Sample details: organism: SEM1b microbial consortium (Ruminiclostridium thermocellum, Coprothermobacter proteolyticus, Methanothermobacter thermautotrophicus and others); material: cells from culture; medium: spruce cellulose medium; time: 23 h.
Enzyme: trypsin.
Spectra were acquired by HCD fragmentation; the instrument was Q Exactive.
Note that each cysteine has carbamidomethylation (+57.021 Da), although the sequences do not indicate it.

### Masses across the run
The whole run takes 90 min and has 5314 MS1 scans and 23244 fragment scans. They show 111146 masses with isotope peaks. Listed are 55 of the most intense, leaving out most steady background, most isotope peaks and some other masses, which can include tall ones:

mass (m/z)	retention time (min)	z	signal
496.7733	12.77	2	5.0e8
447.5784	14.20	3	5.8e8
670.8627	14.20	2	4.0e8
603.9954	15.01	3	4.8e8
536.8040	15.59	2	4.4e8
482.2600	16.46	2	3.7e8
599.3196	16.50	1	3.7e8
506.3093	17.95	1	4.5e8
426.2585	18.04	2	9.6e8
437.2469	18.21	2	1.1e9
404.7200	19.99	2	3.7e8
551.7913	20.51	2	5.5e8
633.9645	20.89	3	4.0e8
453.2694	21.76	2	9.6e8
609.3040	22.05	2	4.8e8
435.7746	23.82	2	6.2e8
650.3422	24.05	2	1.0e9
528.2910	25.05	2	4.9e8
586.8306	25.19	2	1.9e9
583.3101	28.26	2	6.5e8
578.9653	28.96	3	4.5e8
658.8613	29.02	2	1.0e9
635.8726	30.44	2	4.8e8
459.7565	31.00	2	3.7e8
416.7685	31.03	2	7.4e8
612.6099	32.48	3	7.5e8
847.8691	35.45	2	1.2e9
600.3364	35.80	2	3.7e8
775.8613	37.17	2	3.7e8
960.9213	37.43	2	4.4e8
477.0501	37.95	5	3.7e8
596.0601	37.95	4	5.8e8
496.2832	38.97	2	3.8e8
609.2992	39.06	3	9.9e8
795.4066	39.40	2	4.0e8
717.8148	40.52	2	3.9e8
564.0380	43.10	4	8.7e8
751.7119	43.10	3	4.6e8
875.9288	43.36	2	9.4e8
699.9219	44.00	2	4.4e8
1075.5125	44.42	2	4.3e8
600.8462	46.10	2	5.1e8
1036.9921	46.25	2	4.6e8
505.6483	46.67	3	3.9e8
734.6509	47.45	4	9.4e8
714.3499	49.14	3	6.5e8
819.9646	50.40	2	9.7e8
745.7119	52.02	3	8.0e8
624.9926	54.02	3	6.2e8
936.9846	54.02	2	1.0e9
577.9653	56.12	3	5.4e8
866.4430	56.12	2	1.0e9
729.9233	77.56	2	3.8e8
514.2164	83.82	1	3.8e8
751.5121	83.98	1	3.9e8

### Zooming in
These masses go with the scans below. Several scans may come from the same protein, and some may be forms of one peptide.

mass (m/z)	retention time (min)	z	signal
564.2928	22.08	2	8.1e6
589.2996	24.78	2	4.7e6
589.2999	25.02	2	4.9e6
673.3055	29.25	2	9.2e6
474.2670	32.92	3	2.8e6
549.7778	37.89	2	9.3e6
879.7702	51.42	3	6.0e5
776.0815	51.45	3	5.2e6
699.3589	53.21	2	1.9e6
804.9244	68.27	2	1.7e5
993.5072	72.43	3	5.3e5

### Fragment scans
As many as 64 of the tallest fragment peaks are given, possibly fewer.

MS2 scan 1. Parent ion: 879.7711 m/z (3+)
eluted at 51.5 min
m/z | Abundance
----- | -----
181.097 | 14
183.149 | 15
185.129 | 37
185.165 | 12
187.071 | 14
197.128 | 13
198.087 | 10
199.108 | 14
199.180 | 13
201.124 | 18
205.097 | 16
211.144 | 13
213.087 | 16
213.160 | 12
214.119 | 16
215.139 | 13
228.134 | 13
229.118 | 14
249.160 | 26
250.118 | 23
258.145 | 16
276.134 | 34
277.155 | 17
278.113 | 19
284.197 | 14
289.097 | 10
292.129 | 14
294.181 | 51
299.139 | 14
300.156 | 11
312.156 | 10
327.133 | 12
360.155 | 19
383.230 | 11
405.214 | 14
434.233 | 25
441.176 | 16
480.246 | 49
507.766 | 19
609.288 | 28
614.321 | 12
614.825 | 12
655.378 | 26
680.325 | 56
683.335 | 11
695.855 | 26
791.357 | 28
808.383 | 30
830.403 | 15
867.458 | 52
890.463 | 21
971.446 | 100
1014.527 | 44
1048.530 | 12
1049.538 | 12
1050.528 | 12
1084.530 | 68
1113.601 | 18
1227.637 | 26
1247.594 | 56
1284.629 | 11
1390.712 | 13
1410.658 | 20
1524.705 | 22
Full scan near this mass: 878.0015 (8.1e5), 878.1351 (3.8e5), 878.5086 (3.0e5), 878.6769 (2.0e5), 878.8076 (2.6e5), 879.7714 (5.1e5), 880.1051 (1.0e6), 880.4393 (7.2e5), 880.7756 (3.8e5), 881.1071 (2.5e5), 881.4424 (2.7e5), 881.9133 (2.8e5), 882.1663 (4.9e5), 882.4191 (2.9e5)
Top candidate: LAVKENPDFVNYYLYQAEGEFK [99%]
From: PpiC-type peptidyl-prolyl cis-trans isomerase (Cthe_0351, A3DCB0, Acetivibrio thermocellus)
Labelled peaks:
  971.446 y8
  1084.530 y9
  1247.594 y10
  680.325 y6
  867.458 b8
  294.181 y2
  480.246 y4
  1014.527 b9
  185.129 b2
  808.383 y7
  609.288 y5
  791.357 y7-NH3
  655.378 b6
  695.855 b12^2
  1227.637 b11
  434.233 b8^2
  250.118 internal NY-CO
  1524.705 y12
  1410.658 y11
  278.113 internal NY
  507.766 b9^2
  360.155 internal PDF
  1113.601 b10
  277.155 y2-NH3
  441.176 internal NYY
  213.087 internal PD
  214.119 internal VN
  258.145 internal KE
  284.197 b3
  187.071 internal EG
  292.129 internal YQ
  405.214 y3-H2O
  299.139 internal YY-CO
  1390.712 b12
  614.825 b11^2 13C
  614.321 b11^2
  327.133 internal YY

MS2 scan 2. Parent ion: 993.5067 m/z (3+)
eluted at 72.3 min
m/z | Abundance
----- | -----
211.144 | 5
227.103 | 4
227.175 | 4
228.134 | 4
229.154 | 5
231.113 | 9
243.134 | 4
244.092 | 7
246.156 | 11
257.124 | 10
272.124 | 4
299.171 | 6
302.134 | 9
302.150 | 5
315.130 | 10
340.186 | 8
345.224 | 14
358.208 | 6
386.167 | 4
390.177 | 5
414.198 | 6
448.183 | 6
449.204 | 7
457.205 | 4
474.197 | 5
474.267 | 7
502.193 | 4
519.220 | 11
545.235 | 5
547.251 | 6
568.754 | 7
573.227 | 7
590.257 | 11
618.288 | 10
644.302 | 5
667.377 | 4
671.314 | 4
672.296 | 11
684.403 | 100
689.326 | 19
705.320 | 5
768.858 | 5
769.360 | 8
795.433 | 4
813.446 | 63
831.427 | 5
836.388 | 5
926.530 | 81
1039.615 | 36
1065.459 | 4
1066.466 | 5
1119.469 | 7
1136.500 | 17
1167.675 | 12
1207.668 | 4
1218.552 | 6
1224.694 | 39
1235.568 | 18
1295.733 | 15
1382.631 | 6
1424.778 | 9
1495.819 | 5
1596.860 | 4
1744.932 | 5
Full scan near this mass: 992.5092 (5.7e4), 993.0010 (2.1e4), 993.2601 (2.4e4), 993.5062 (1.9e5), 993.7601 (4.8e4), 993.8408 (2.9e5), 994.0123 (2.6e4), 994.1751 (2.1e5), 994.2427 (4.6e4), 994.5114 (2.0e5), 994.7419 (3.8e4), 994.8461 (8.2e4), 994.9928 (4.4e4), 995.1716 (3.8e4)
Top candidate: AGFNEAVFDNAVFTAEAGQLLEPIEVAR [99%]
From: PpiC-type peptidyl-prolyl cis-trans isomerase (Cthe_0351, A3DCB0, Acetivibrio thermocellus)
Labelled peaks:
  684.403 y6
  926.530 y8
  813.446 y7
  1224.694 y11
  1039.615 y9
  689.326 b7
  1235.568 b12
  1136.500 b11
  1295.733 y12
  345.224 y3
  1167.675 y10
  672.296 b7-NH3
  519.220 b5
  590.257 b6
  246.156 y2
  315.130 internal NEA
  257.124 internal AGQ
  302.134 internal TAE
  1424.778 y13
  340.186 internal LEP
  244.092 internal NE
  474.267 y4
  1119.469 b11-NH3
  573.227 b6-NH3
  449.204 internal FTAE
  448.183 internal GFNE
  299.171 internal GQL
  1218.552 b12-NH3
  414.198 internal NEAV
  1382.631 b13
  836.388 b8
  1495.819 y14
  1066.466 b10 13C
  211.144 internal PI
  390.177 b4
  671.314 b7-H2O
  272.124 internal AEA
  227.175 internal LL
  502.193 b5-NH3
  1065.459 b10
  227.103 internal EP
  1207.668 y11-NH3
  667.377 y6-NH3
  795.433 y7-H2O
  243.134 internal LE
  386.167 internal EAGQ
  1596.860 y15

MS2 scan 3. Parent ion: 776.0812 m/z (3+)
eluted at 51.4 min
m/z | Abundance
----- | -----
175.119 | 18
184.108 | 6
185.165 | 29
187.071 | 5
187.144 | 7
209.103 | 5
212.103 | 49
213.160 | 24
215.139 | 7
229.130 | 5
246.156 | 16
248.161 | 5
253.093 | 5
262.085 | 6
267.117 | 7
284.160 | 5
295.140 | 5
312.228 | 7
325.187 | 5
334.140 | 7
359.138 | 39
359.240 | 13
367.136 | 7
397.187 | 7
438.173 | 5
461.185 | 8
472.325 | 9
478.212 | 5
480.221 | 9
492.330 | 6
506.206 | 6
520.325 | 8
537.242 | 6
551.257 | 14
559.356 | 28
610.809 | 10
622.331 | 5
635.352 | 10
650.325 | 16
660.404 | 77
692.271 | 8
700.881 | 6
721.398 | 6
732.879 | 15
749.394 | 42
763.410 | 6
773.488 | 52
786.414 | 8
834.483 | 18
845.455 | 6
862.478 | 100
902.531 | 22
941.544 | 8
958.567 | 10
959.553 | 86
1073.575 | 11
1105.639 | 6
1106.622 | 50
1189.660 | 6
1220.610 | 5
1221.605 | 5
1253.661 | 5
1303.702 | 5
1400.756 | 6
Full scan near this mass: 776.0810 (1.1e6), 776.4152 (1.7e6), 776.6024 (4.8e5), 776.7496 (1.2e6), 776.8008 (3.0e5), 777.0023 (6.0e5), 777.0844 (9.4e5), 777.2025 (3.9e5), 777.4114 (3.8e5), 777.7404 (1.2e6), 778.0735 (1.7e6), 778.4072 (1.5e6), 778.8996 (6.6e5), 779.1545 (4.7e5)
Top candidate: VIVAHDNIPNM[Oxidation]FGQ[Deamidated]ITSLIAR [99%]
From: D-3-phosphoglycerate dehydrogenase (Cthe_3035, A3DJV2, Acetivibrio thermocellus)
Labelled peaks:
  862.478 b8
  959.553 y9
  660.404 y6
  773.488 y7
  1106.622 y10
  212.103 internal PN
  749.394 b7
  359.138 internal PNM[Oxidation]
  185.165 a2
  559.356 y5
  213.160 b2
  902.531 y8
  175.119 y1
  834.483 a8
  246.156 y2
  732.879 y13^2
  359.240 y3
  1073.575 b10
  610.809 b11^2
  635.352 b6
  472.325 y4
  480.221 internal HDNI
  520.325 b5
  692.271 internal PNM[Oxidation]FGQ[Deamidated]
  941.544 y9-H2O
  215.139 internal IT
  312.228 b3
  334.140 internal FGQ[Deamidated]
  367.136 internal HDN
  187.144 internal IT-CO
  262.085 internal NM[Oxidation]
  1189.660 y11-CH4SO
  184.108 internal PN-CO
  845.455 b8-NH3
  700.881 y13-CH4SO^2
  506.206 internal PNM[Oxidation]F
  492.330 a5
  721.398 a7
  1400.756 y13-CH4SO
  1221.605 b11 13C
  187.071 internal GQ[Deamidated]
  1253.661 y11
  1220.610 b11
  325.187 internal NIP
  438.173 internal AHDN
  253.093 internal HD
  229.130 y2-NH3
  1303.702 y12-CH4SO
  209.103 internal AH

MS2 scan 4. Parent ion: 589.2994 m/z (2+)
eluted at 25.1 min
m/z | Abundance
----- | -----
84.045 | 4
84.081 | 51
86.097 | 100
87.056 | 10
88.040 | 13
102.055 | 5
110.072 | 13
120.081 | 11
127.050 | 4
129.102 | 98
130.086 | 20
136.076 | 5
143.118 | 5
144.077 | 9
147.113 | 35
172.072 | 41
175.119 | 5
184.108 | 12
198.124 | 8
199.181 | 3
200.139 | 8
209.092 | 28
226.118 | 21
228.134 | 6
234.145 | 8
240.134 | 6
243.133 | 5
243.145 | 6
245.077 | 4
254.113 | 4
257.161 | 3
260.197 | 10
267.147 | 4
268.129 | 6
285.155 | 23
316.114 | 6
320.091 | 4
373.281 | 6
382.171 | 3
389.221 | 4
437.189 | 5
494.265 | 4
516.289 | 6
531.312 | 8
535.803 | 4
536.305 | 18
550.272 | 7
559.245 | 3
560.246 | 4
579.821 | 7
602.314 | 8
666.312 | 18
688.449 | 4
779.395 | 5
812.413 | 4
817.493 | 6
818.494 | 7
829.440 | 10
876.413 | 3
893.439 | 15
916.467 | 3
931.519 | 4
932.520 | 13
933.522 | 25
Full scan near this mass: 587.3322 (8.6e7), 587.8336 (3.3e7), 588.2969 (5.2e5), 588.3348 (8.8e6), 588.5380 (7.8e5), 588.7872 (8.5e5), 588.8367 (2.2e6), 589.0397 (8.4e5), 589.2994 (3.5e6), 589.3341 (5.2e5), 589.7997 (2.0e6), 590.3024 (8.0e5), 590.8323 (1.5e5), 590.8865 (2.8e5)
Top candidate: NGINIGDM[Oxidation]ISK [99%]
From: D-3-phosphoglycerate dehydrogenase (Cthe_3035, A3DJV2, Acetivibrio thermocellus)
Labelled peaks:
  86.097 L/I immonium
  129.102 y1-H2O
  84.081 K-NH3 immonium
  172.072 b2
  147.113 y1
  285.155 b3
  130.086 y1-NH3
  666.312 y6
  893.439 y8
  88.040 D immonium
  829.440 y8-CH4SO
  87.056 a1
  144.077 a2
  602.314 y6-CH4SO
  234.145 y2
  268.129 b3-NH3
  779.395 y7
  267.147 b3-H2O
  320.091 internal GDM[Oxidation]
  494.265 y4
  382.171 b4-NH3
  876.413 y8-NH3
  257.161 a3

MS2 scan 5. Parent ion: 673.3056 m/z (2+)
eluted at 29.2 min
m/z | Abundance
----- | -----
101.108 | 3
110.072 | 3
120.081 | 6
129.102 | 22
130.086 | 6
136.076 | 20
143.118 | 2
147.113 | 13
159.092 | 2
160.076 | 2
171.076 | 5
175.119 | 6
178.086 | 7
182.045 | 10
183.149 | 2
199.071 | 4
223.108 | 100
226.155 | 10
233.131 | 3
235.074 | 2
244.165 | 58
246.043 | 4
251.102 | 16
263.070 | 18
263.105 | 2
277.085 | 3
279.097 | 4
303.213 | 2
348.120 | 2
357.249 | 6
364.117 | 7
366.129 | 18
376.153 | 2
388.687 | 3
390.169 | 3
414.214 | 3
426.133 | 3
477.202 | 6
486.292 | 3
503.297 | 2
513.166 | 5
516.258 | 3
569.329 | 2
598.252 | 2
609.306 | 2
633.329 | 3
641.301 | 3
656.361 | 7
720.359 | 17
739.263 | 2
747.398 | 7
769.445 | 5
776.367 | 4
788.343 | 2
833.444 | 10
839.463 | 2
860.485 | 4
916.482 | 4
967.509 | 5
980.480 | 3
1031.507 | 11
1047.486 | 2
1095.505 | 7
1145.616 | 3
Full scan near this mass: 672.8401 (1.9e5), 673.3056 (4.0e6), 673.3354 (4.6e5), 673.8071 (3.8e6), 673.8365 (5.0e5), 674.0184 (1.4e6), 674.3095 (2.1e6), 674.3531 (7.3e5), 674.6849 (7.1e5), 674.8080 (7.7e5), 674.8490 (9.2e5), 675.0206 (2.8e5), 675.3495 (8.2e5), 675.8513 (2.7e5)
Top candidate: SYDM[Oxidation]LSM[Oxidation]ELPK [99%]
From: D-3-phosphoglycerate dehydrogenase (Cthe_3035, A3DJV2, Acetivibrio thermocellus)
Labelled peaks:
  223.108 a2
  244.165 y2
  129.102 y1-H2O
  136.076 Y immonium
  263.070 internal DM[Oxidation]
  366.129 b3
  720.359 y6
  251.102 b2
  147.113 y1
  1031.507 y9-CH4SO
  226.155 y2-H2O
  833.444 y7
  656.361 y6-CH4SO
  1095.505 y9
  364.117 internal SM[Oxidation]E
  357.249 y3
  477.202 internal LSM[Oxidation]E
  130.086 y1-NH3
  769.445 y7-CH4SO
  513.166 b4
  279.097 internal YD
  916.482 y8-CH4SO
  980.480 y8
  390.169 internal M[Oxidation]EL
  641.301 parent-CH4SO^2
  486.292 y4
  426.133 internal YDM[Oxidation]
  633.329 y5
  101.108 K immonium
  277.085 internal M[Oxidation]E
  235.074 internal SM[Oxidation]
  376.153 internal DM[Oxidation]L
  569.329 y5-CH4SO
  348.120 b3-H2O

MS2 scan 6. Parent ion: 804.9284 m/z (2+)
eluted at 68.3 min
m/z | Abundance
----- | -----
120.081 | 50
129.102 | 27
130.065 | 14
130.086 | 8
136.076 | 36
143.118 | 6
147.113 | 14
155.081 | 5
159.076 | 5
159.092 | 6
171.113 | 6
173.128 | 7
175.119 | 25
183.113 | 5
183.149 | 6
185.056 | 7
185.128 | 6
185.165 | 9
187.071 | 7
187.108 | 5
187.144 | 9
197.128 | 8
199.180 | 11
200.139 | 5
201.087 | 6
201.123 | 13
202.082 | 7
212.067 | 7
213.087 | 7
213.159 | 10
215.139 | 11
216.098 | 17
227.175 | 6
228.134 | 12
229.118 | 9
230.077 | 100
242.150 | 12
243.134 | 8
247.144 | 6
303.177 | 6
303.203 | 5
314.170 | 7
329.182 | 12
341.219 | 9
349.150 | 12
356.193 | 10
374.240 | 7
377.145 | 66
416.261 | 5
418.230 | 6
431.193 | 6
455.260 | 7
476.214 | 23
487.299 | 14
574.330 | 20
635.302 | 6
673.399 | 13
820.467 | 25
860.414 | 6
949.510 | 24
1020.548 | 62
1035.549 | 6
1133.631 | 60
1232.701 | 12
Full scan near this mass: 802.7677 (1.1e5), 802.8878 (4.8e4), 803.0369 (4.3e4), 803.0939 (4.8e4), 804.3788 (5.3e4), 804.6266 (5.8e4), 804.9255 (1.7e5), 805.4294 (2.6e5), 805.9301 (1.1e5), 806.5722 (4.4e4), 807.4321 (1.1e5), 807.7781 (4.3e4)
Top candidate: DNFVIAEFVSAIQR [99%]
From: Fimbrial assembly family protein (Cthe_1102, A3DEF5, Acetivibrio thermocellus)
Labelled peaks:
  230.077 b2
  377.145 b3
  1020.548 y9
  1133.631 y10
  120.081 F immonium
  820.467 y7
  175.119 y1
  949.510 y8
  476.214 b4
  574.330 y5
  487.299 y4
  673.399 y6
  349.150 a3
  242.150 internal IQ
  1232.701 y11
  213.159 internal VI
  185.165 internal VI-CO
  202.082 a2
  212.067 b2-H2O
  314.170 internal IAE
  201.087 internal AE
  185.128 internal IA
  247.144 internal FV
  303.177 y2
  187.108 internal VS
  159.076 internal SA
  416.261 y3

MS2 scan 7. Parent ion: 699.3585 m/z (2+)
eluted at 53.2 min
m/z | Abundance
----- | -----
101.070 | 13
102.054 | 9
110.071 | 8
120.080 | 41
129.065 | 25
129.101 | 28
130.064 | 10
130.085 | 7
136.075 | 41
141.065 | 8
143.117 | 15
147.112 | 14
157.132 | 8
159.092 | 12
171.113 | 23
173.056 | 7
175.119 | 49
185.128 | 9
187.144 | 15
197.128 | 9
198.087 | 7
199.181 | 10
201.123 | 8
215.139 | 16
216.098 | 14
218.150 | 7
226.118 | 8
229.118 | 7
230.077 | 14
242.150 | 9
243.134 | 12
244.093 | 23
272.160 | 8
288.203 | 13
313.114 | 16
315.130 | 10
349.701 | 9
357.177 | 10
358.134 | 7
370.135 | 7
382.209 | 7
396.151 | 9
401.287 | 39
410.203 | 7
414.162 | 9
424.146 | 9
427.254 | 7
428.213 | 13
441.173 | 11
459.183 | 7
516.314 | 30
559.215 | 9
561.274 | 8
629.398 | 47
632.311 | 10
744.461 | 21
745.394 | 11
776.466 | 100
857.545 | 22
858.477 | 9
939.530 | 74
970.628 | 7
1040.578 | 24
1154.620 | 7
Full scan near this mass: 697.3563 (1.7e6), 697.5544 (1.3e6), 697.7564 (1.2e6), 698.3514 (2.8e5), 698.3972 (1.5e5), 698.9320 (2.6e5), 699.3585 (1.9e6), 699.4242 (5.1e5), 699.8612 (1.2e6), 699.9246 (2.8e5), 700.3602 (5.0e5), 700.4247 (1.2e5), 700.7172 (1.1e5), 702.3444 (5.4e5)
Top candidate: AGDNTYFLDLIR [99%]
From: PpiC-type peptidyl-prolyl cis-trans isomerase (Cthe_0351, A3DCB0, Acetivibrio thermocellus)
Labelled peaks:
  776.466 y6
  939.530 y7
  175.119 y1
  629.398 y5
  136.075 Y immonium
  120.080 F immonium
  401.287 y3
  516.314 y4
  129.065 b2
  1040.578 y8
  244.093 b3
  230.077 internal DN
  216.098 a3
  288.203 y2
  101.070 a2
  441.173 b5-H2O
  201.123 internal LD-CO
  229.118 internal LD
  1154.620 y9
  358.134 b4
  173.056 internal GD
  459.183 b5
Likely co-fragmented peptide: EIIALLLAGGQGSR (2+, m/z 699.41): b2 243.134, b4 427.254, y6 561.274, y7 632.311, y8 745.394, y9 858.477

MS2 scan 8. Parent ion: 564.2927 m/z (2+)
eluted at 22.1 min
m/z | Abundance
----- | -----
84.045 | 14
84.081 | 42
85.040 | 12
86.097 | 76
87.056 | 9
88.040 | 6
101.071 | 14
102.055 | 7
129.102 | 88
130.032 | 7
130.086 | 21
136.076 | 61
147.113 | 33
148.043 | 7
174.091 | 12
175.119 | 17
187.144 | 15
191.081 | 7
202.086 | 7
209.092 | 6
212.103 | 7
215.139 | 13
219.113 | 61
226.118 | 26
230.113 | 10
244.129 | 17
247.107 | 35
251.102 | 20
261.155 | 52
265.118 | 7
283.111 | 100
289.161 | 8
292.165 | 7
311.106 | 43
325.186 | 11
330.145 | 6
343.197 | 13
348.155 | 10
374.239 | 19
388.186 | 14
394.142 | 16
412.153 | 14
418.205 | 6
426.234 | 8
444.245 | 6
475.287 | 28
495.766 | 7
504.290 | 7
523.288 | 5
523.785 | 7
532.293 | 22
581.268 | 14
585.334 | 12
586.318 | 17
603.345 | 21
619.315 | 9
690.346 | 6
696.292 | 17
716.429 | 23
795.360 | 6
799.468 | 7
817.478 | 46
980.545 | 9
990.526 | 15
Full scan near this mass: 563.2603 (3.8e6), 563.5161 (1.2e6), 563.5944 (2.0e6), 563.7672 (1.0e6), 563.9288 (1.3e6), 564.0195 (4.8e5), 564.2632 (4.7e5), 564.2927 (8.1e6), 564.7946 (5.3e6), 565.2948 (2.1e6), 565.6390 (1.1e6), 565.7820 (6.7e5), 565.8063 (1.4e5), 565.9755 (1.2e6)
Top candidate: M[Oxidation]YTIQTLNK [99%]
From: D-3-phosphoglycerate dehydrogenase (Cthe_3035, A3DJV2, Acetivibrio thermocellus)
Labelled peaks:
  283.111 a2
  129.102 y1-H2O
  86.097 L/I immonium
  136.076 Y immonium
  261.155 y2
  817.478 y7
  311.106 b2
  84.081 K-NH3 immonium
  247.107 b2-CH4SO
  147.113 y1
  475.287 y4
  716.429 y6
  532.293 parent-CH4SO^2
  603.345 y5
  130.086 y1-NH3
  374.239 y3
  586.318 y5-NH3
  244.129 y2-NH3
  394.142 b3-H2O
  187.144 internal TI-CO
  412.153 b3
  84.045 Q-NH3 immonium
  101.071 Q immonium
  215.139 internal TI
  343.197 internal TIQ
  585.334 y5-H2O
  325.186 internal TIQ-H2O
  230.113 internal QT
  348.155 b3-CH4SO
  980.545 y8
  87.056 N immonium
  265.118 internal YT
  212.103 internal QT-H2O
  799.468 y7-H2O
  444.245 internal TIQT
  690.346 b6-CH4SO
Likely co-fragmented peptide: YKIEPDM[Oxidation]VDYENR (3+, m/z 563.26): y1 175.119, y2 289.161, b2 292.165, y3 418.205, y4 581.268, y5 696.292, y6 795.360

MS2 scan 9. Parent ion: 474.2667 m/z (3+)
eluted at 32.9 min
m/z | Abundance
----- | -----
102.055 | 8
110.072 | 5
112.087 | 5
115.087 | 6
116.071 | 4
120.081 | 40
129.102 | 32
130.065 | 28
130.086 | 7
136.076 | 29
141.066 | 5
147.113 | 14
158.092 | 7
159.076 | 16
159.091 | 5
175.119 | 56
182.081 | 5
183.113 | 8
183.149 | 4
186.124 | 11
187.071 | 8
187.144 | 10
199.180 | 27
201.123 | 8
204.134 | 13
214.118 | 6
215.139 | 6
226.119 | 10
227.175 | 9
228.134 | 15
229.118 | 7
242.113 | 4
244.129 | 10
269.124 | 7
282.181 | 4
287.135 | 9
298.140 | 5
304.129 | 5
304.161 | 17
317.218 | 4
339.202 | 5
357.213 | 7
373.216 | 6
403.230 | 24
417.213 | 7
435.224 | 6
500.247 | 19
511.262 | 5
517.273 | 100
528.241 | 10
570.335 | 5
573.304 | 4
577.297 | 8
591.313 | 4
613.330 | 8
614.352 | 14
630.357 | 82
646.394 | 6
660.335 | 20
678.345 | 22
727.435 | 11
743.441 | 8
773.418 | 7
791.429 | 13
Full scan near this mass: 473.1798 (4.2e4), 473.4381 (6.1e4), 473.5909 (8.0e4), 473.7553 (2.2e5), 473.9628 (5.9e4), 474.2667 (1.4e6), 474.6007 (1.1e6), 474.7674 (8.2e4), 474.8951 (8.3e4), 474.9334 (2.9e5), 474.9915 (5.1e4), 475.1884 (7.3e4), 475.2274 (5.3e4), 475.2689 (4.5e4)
Top candidate: DKIGYTILNVER [99%]
From: D-3-phosphoglycerate dehydrogenase (Cthe_3035, A3DJV2, Acetivibrio thermocellus)
Labelled peaks:
  517.273 y4
  630.357 y5
  175.119 y1
  136.076 Y immonium
  199.180 internal IL-CO
  403.230 y3
  678.345 b6
  660.335 b6-H2O
  500.247 y4-NH3
  304.161 y2
  228.134 internal LN
  791.429 b7
  186.124 internal NV-CO
  187.144 internal TI-CO
  226.119 b2-H2O
  244.129 b2
  287.135 y2-NH3
  227.175 internal IL
  577.297 b5
  743.441 y6
  201.123 internal VE-CO
  102.055 E immonium
  613.330 y5-NH3
  773.418 b7-H2O
  229.118 internal VE
  158.092 y1-NH3
  357.213 b3
  435.224 internal IGYT
  214.118 internal NV
  215.139 internal TI
  339.202 b3-H2O
  112.087 R-NH3 immonium

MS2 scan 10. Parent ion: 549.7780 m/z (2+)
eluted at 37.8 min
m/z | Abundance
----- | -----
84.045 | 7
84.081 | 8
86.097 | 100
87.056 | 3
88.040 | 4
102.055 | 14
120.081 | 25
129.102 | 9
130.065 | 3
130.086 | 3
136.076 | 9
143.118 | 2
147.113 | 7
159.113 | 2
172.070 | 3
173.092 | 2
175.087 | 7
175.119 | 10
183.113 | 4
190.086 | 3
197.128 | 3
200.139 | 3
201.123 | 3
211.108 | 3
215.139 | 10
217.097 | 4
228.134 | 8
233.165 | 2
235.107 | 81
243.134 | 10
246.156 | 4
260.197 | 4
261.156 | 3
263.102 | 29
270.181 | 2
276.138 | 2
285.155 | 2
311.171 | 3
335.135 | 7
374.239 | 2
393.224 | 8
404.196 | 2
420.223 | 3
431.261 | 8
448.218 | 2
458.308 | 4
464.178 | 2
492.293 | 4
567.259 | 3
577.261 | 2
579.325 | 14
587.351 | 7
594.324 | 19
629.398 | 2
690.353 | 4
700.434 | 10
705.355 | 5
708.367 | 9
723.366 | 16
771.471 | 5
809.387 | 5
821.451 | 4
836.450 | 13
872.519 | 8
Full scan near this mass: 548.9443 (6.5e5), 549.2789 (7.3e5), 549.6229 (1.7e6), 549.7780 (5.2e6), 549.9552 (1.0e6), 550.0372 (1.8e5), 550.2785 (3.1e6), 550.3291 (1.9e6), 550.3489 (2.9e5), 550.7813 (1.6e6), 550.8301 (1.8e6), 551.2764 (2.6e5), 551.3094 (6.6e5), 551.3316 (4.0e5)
Top candidate: DFLEYGNIK [99%]
From: D-3-phosphoglycerate dehydrogenase (Cthe_3035, A3DJV2, Acetivibrio thermocellus)
Labelled peaks:
  86.097 L/I immonium
  235.107 a2
  263.102 b2
  120.081 F immonium
  594.324 y5
  723.366 y6
  102.055 E immonium
  836.450 y7
  243.134 internal LE
  215.139 internal LE-CO
  136.076 Y immonium
  129.102 y1-H2O
  431.261 y4
  228.134 internal NI
  84.081 K-NH3 immonium
  147.113 y1
  84.045 E-H2O immonium
  335.135 internal YGN
  705.355 y6-H2O
  260.197 y2
  88.040 a1
  130.086 y1-NH3
  200.139 internal NI-CO
  87.056 N immonium
  172.070 internal GN
  464.178 internal EYGN
  448.218 internal YGNI
  285.155 internal GNI
  374.239 y3

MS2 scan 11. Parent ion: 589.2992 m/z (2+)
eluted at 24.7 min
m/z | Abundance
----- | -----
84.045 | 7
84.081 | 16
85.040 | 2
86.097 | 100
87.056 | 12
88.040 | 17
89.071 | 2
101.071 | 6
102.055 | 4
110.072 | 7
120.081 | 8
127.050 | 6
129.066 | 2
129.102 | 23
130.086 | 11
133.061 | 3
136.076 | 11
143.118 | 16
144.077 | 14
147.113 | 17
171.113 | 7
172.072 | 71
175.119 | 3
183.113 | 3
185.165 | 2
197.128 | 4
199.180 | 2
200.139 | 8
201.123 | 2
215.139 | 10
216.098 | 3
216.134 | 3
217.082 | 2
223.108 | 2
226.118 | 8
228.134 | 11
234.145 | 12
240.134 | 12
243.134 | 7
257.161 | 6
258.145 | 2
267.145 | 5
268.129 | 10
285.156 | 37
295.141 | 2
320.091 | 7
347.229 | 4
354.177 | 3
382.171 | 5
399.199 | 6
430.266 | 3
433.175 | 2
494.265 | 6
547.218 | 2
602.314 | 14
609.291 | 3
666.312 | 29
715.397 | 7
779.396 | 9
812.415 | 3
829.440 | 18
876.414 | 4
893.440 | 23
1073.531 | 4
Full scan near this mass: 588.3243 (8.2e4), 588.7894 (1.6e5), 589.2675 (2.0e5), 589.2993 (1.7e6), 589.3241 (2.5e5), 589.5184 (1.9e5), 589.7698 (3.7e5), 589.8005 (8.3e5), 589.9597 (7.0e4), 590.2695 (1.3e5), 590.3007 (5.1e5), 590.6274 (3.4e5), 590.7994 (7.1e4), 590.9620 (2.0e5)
Same precursor as scan 4 and at about the same time. Shared peaks include that scan's b2, b3, y1, y2, y4, y6, y7 and y8.
Top candidate: NGINIGDM[Oxidation]ISK [99%]
From: D-3-phosphoglycerate dehydrogenase (Cthe_3035, A3DJV2, Acetivibrio thermocellus)
Labelled peaks:
  86.097 L/I immonium
  172.072 b2
  285.156 b3
  666.312 y6
  893.440 y8
  129.102 y1-H2O
  829.440 y8-CH4SO
  88.040 D immonium
  147.113 y1
  84.081 K-NH3 immonium
  143.118 internal GI-CO
  602.314 y6-CH4SO
  144.077 a2
  87.056 a1
  234.145 y2
  228.134 internal IN
  130.086 y1-NH3
  268.129 b3-NH3
  779.396 y7
  200.139 internal IN-CO
  715.397 y7-CH4SO
  320.091 internal GDM[Oxidation]
  171.113 internal GI
  257.161 a3
  399.199 b4
  494.265 y4
  382.171 b4-NH3
  267.145 b3-H2O
  347.229 y3
  876.414 y8-NH3
  430.266 y4-CH4SO
  183.113 internal IS-H2O
  609.291 y5
  216.134 y2-H2O
  433.175 internal IGDM[Oxidation]
  201.123 internal IS

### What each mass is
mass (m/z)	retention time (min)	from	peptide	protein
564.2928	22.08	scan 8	M[Oxidation]YTIQTLNK	D-3-phosphoglycerate dehydrogenase (A3DJV2)
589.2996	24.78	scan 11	NGINIGDM[Oxidation]ISK	D-3-phosphoglycerate dehydrogenase (A3DJV2)
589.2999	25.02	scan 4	NGINIGDM[Oxidation]ISK	D-3-phosphoglycerate dehydrogenase (A3DJV2)
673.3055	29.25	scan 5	SYDM[Oxidation]LSM[Oxidation]ELPK	D-3-phosphoglycerate dehydrogenase (A3DJV2)
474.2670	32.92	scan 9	DKIGYTILNVER	D-3-phosphoglycerate dehydrogenase (A3DJV2)
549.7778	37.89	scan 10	DFLEYGNIK	D-3-phosphoglycerate dehydrogenase (A3DJV2)
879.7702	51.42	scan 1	LAVKENPDFVNYYLYQAEGEFK	PpiC-type peptidyl-prolyl cis-trans isomerase (A3DCB0)
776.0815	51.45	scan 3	VIVAHDNIPNM[Oxidation]FGQ[Deamidated]ITSLIAR	D-3-phosphoglycerate dehydrogenase (A3DJV2)
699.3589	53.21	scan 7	AGDNTYFLDLIR	PpiC-type peptidyl-prolyl cis-trans isomerase (A3DCB0)
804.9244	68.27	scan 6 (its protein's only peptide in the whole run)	DNFVIAEFVSAIQR	Fimbrial assembly family protein (A3DEF5) (rests on one peptide)
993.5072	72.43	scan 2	AGFNEAVFDNAVFTAEAGQLLEPIEVAR	PpiC-type peptidyl-prolyl cis-trans isomerase (A3DCB0)

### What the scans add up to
- Scans 1, 2 and 7: 3 peptides of PpiC-type peptidyl-prolyl cis-trans isomerase (Cthe_0351, A3DCB0, Acetivibrio thermocellus). These scans cover residues 250-277, 385-406 and 424-435 of its 463 residues.
- Scans 3, 4, 5, 8, 9, 10 and 11: 6 peptides of D-3-phosphoglycerate dehydrogenase (Cthe_3035, A3DJV2, Acetivibrio thermocellus). These scans cover residues 1-9, 39-49, 294-302, 320-351 and 354-365 of its 391 residues.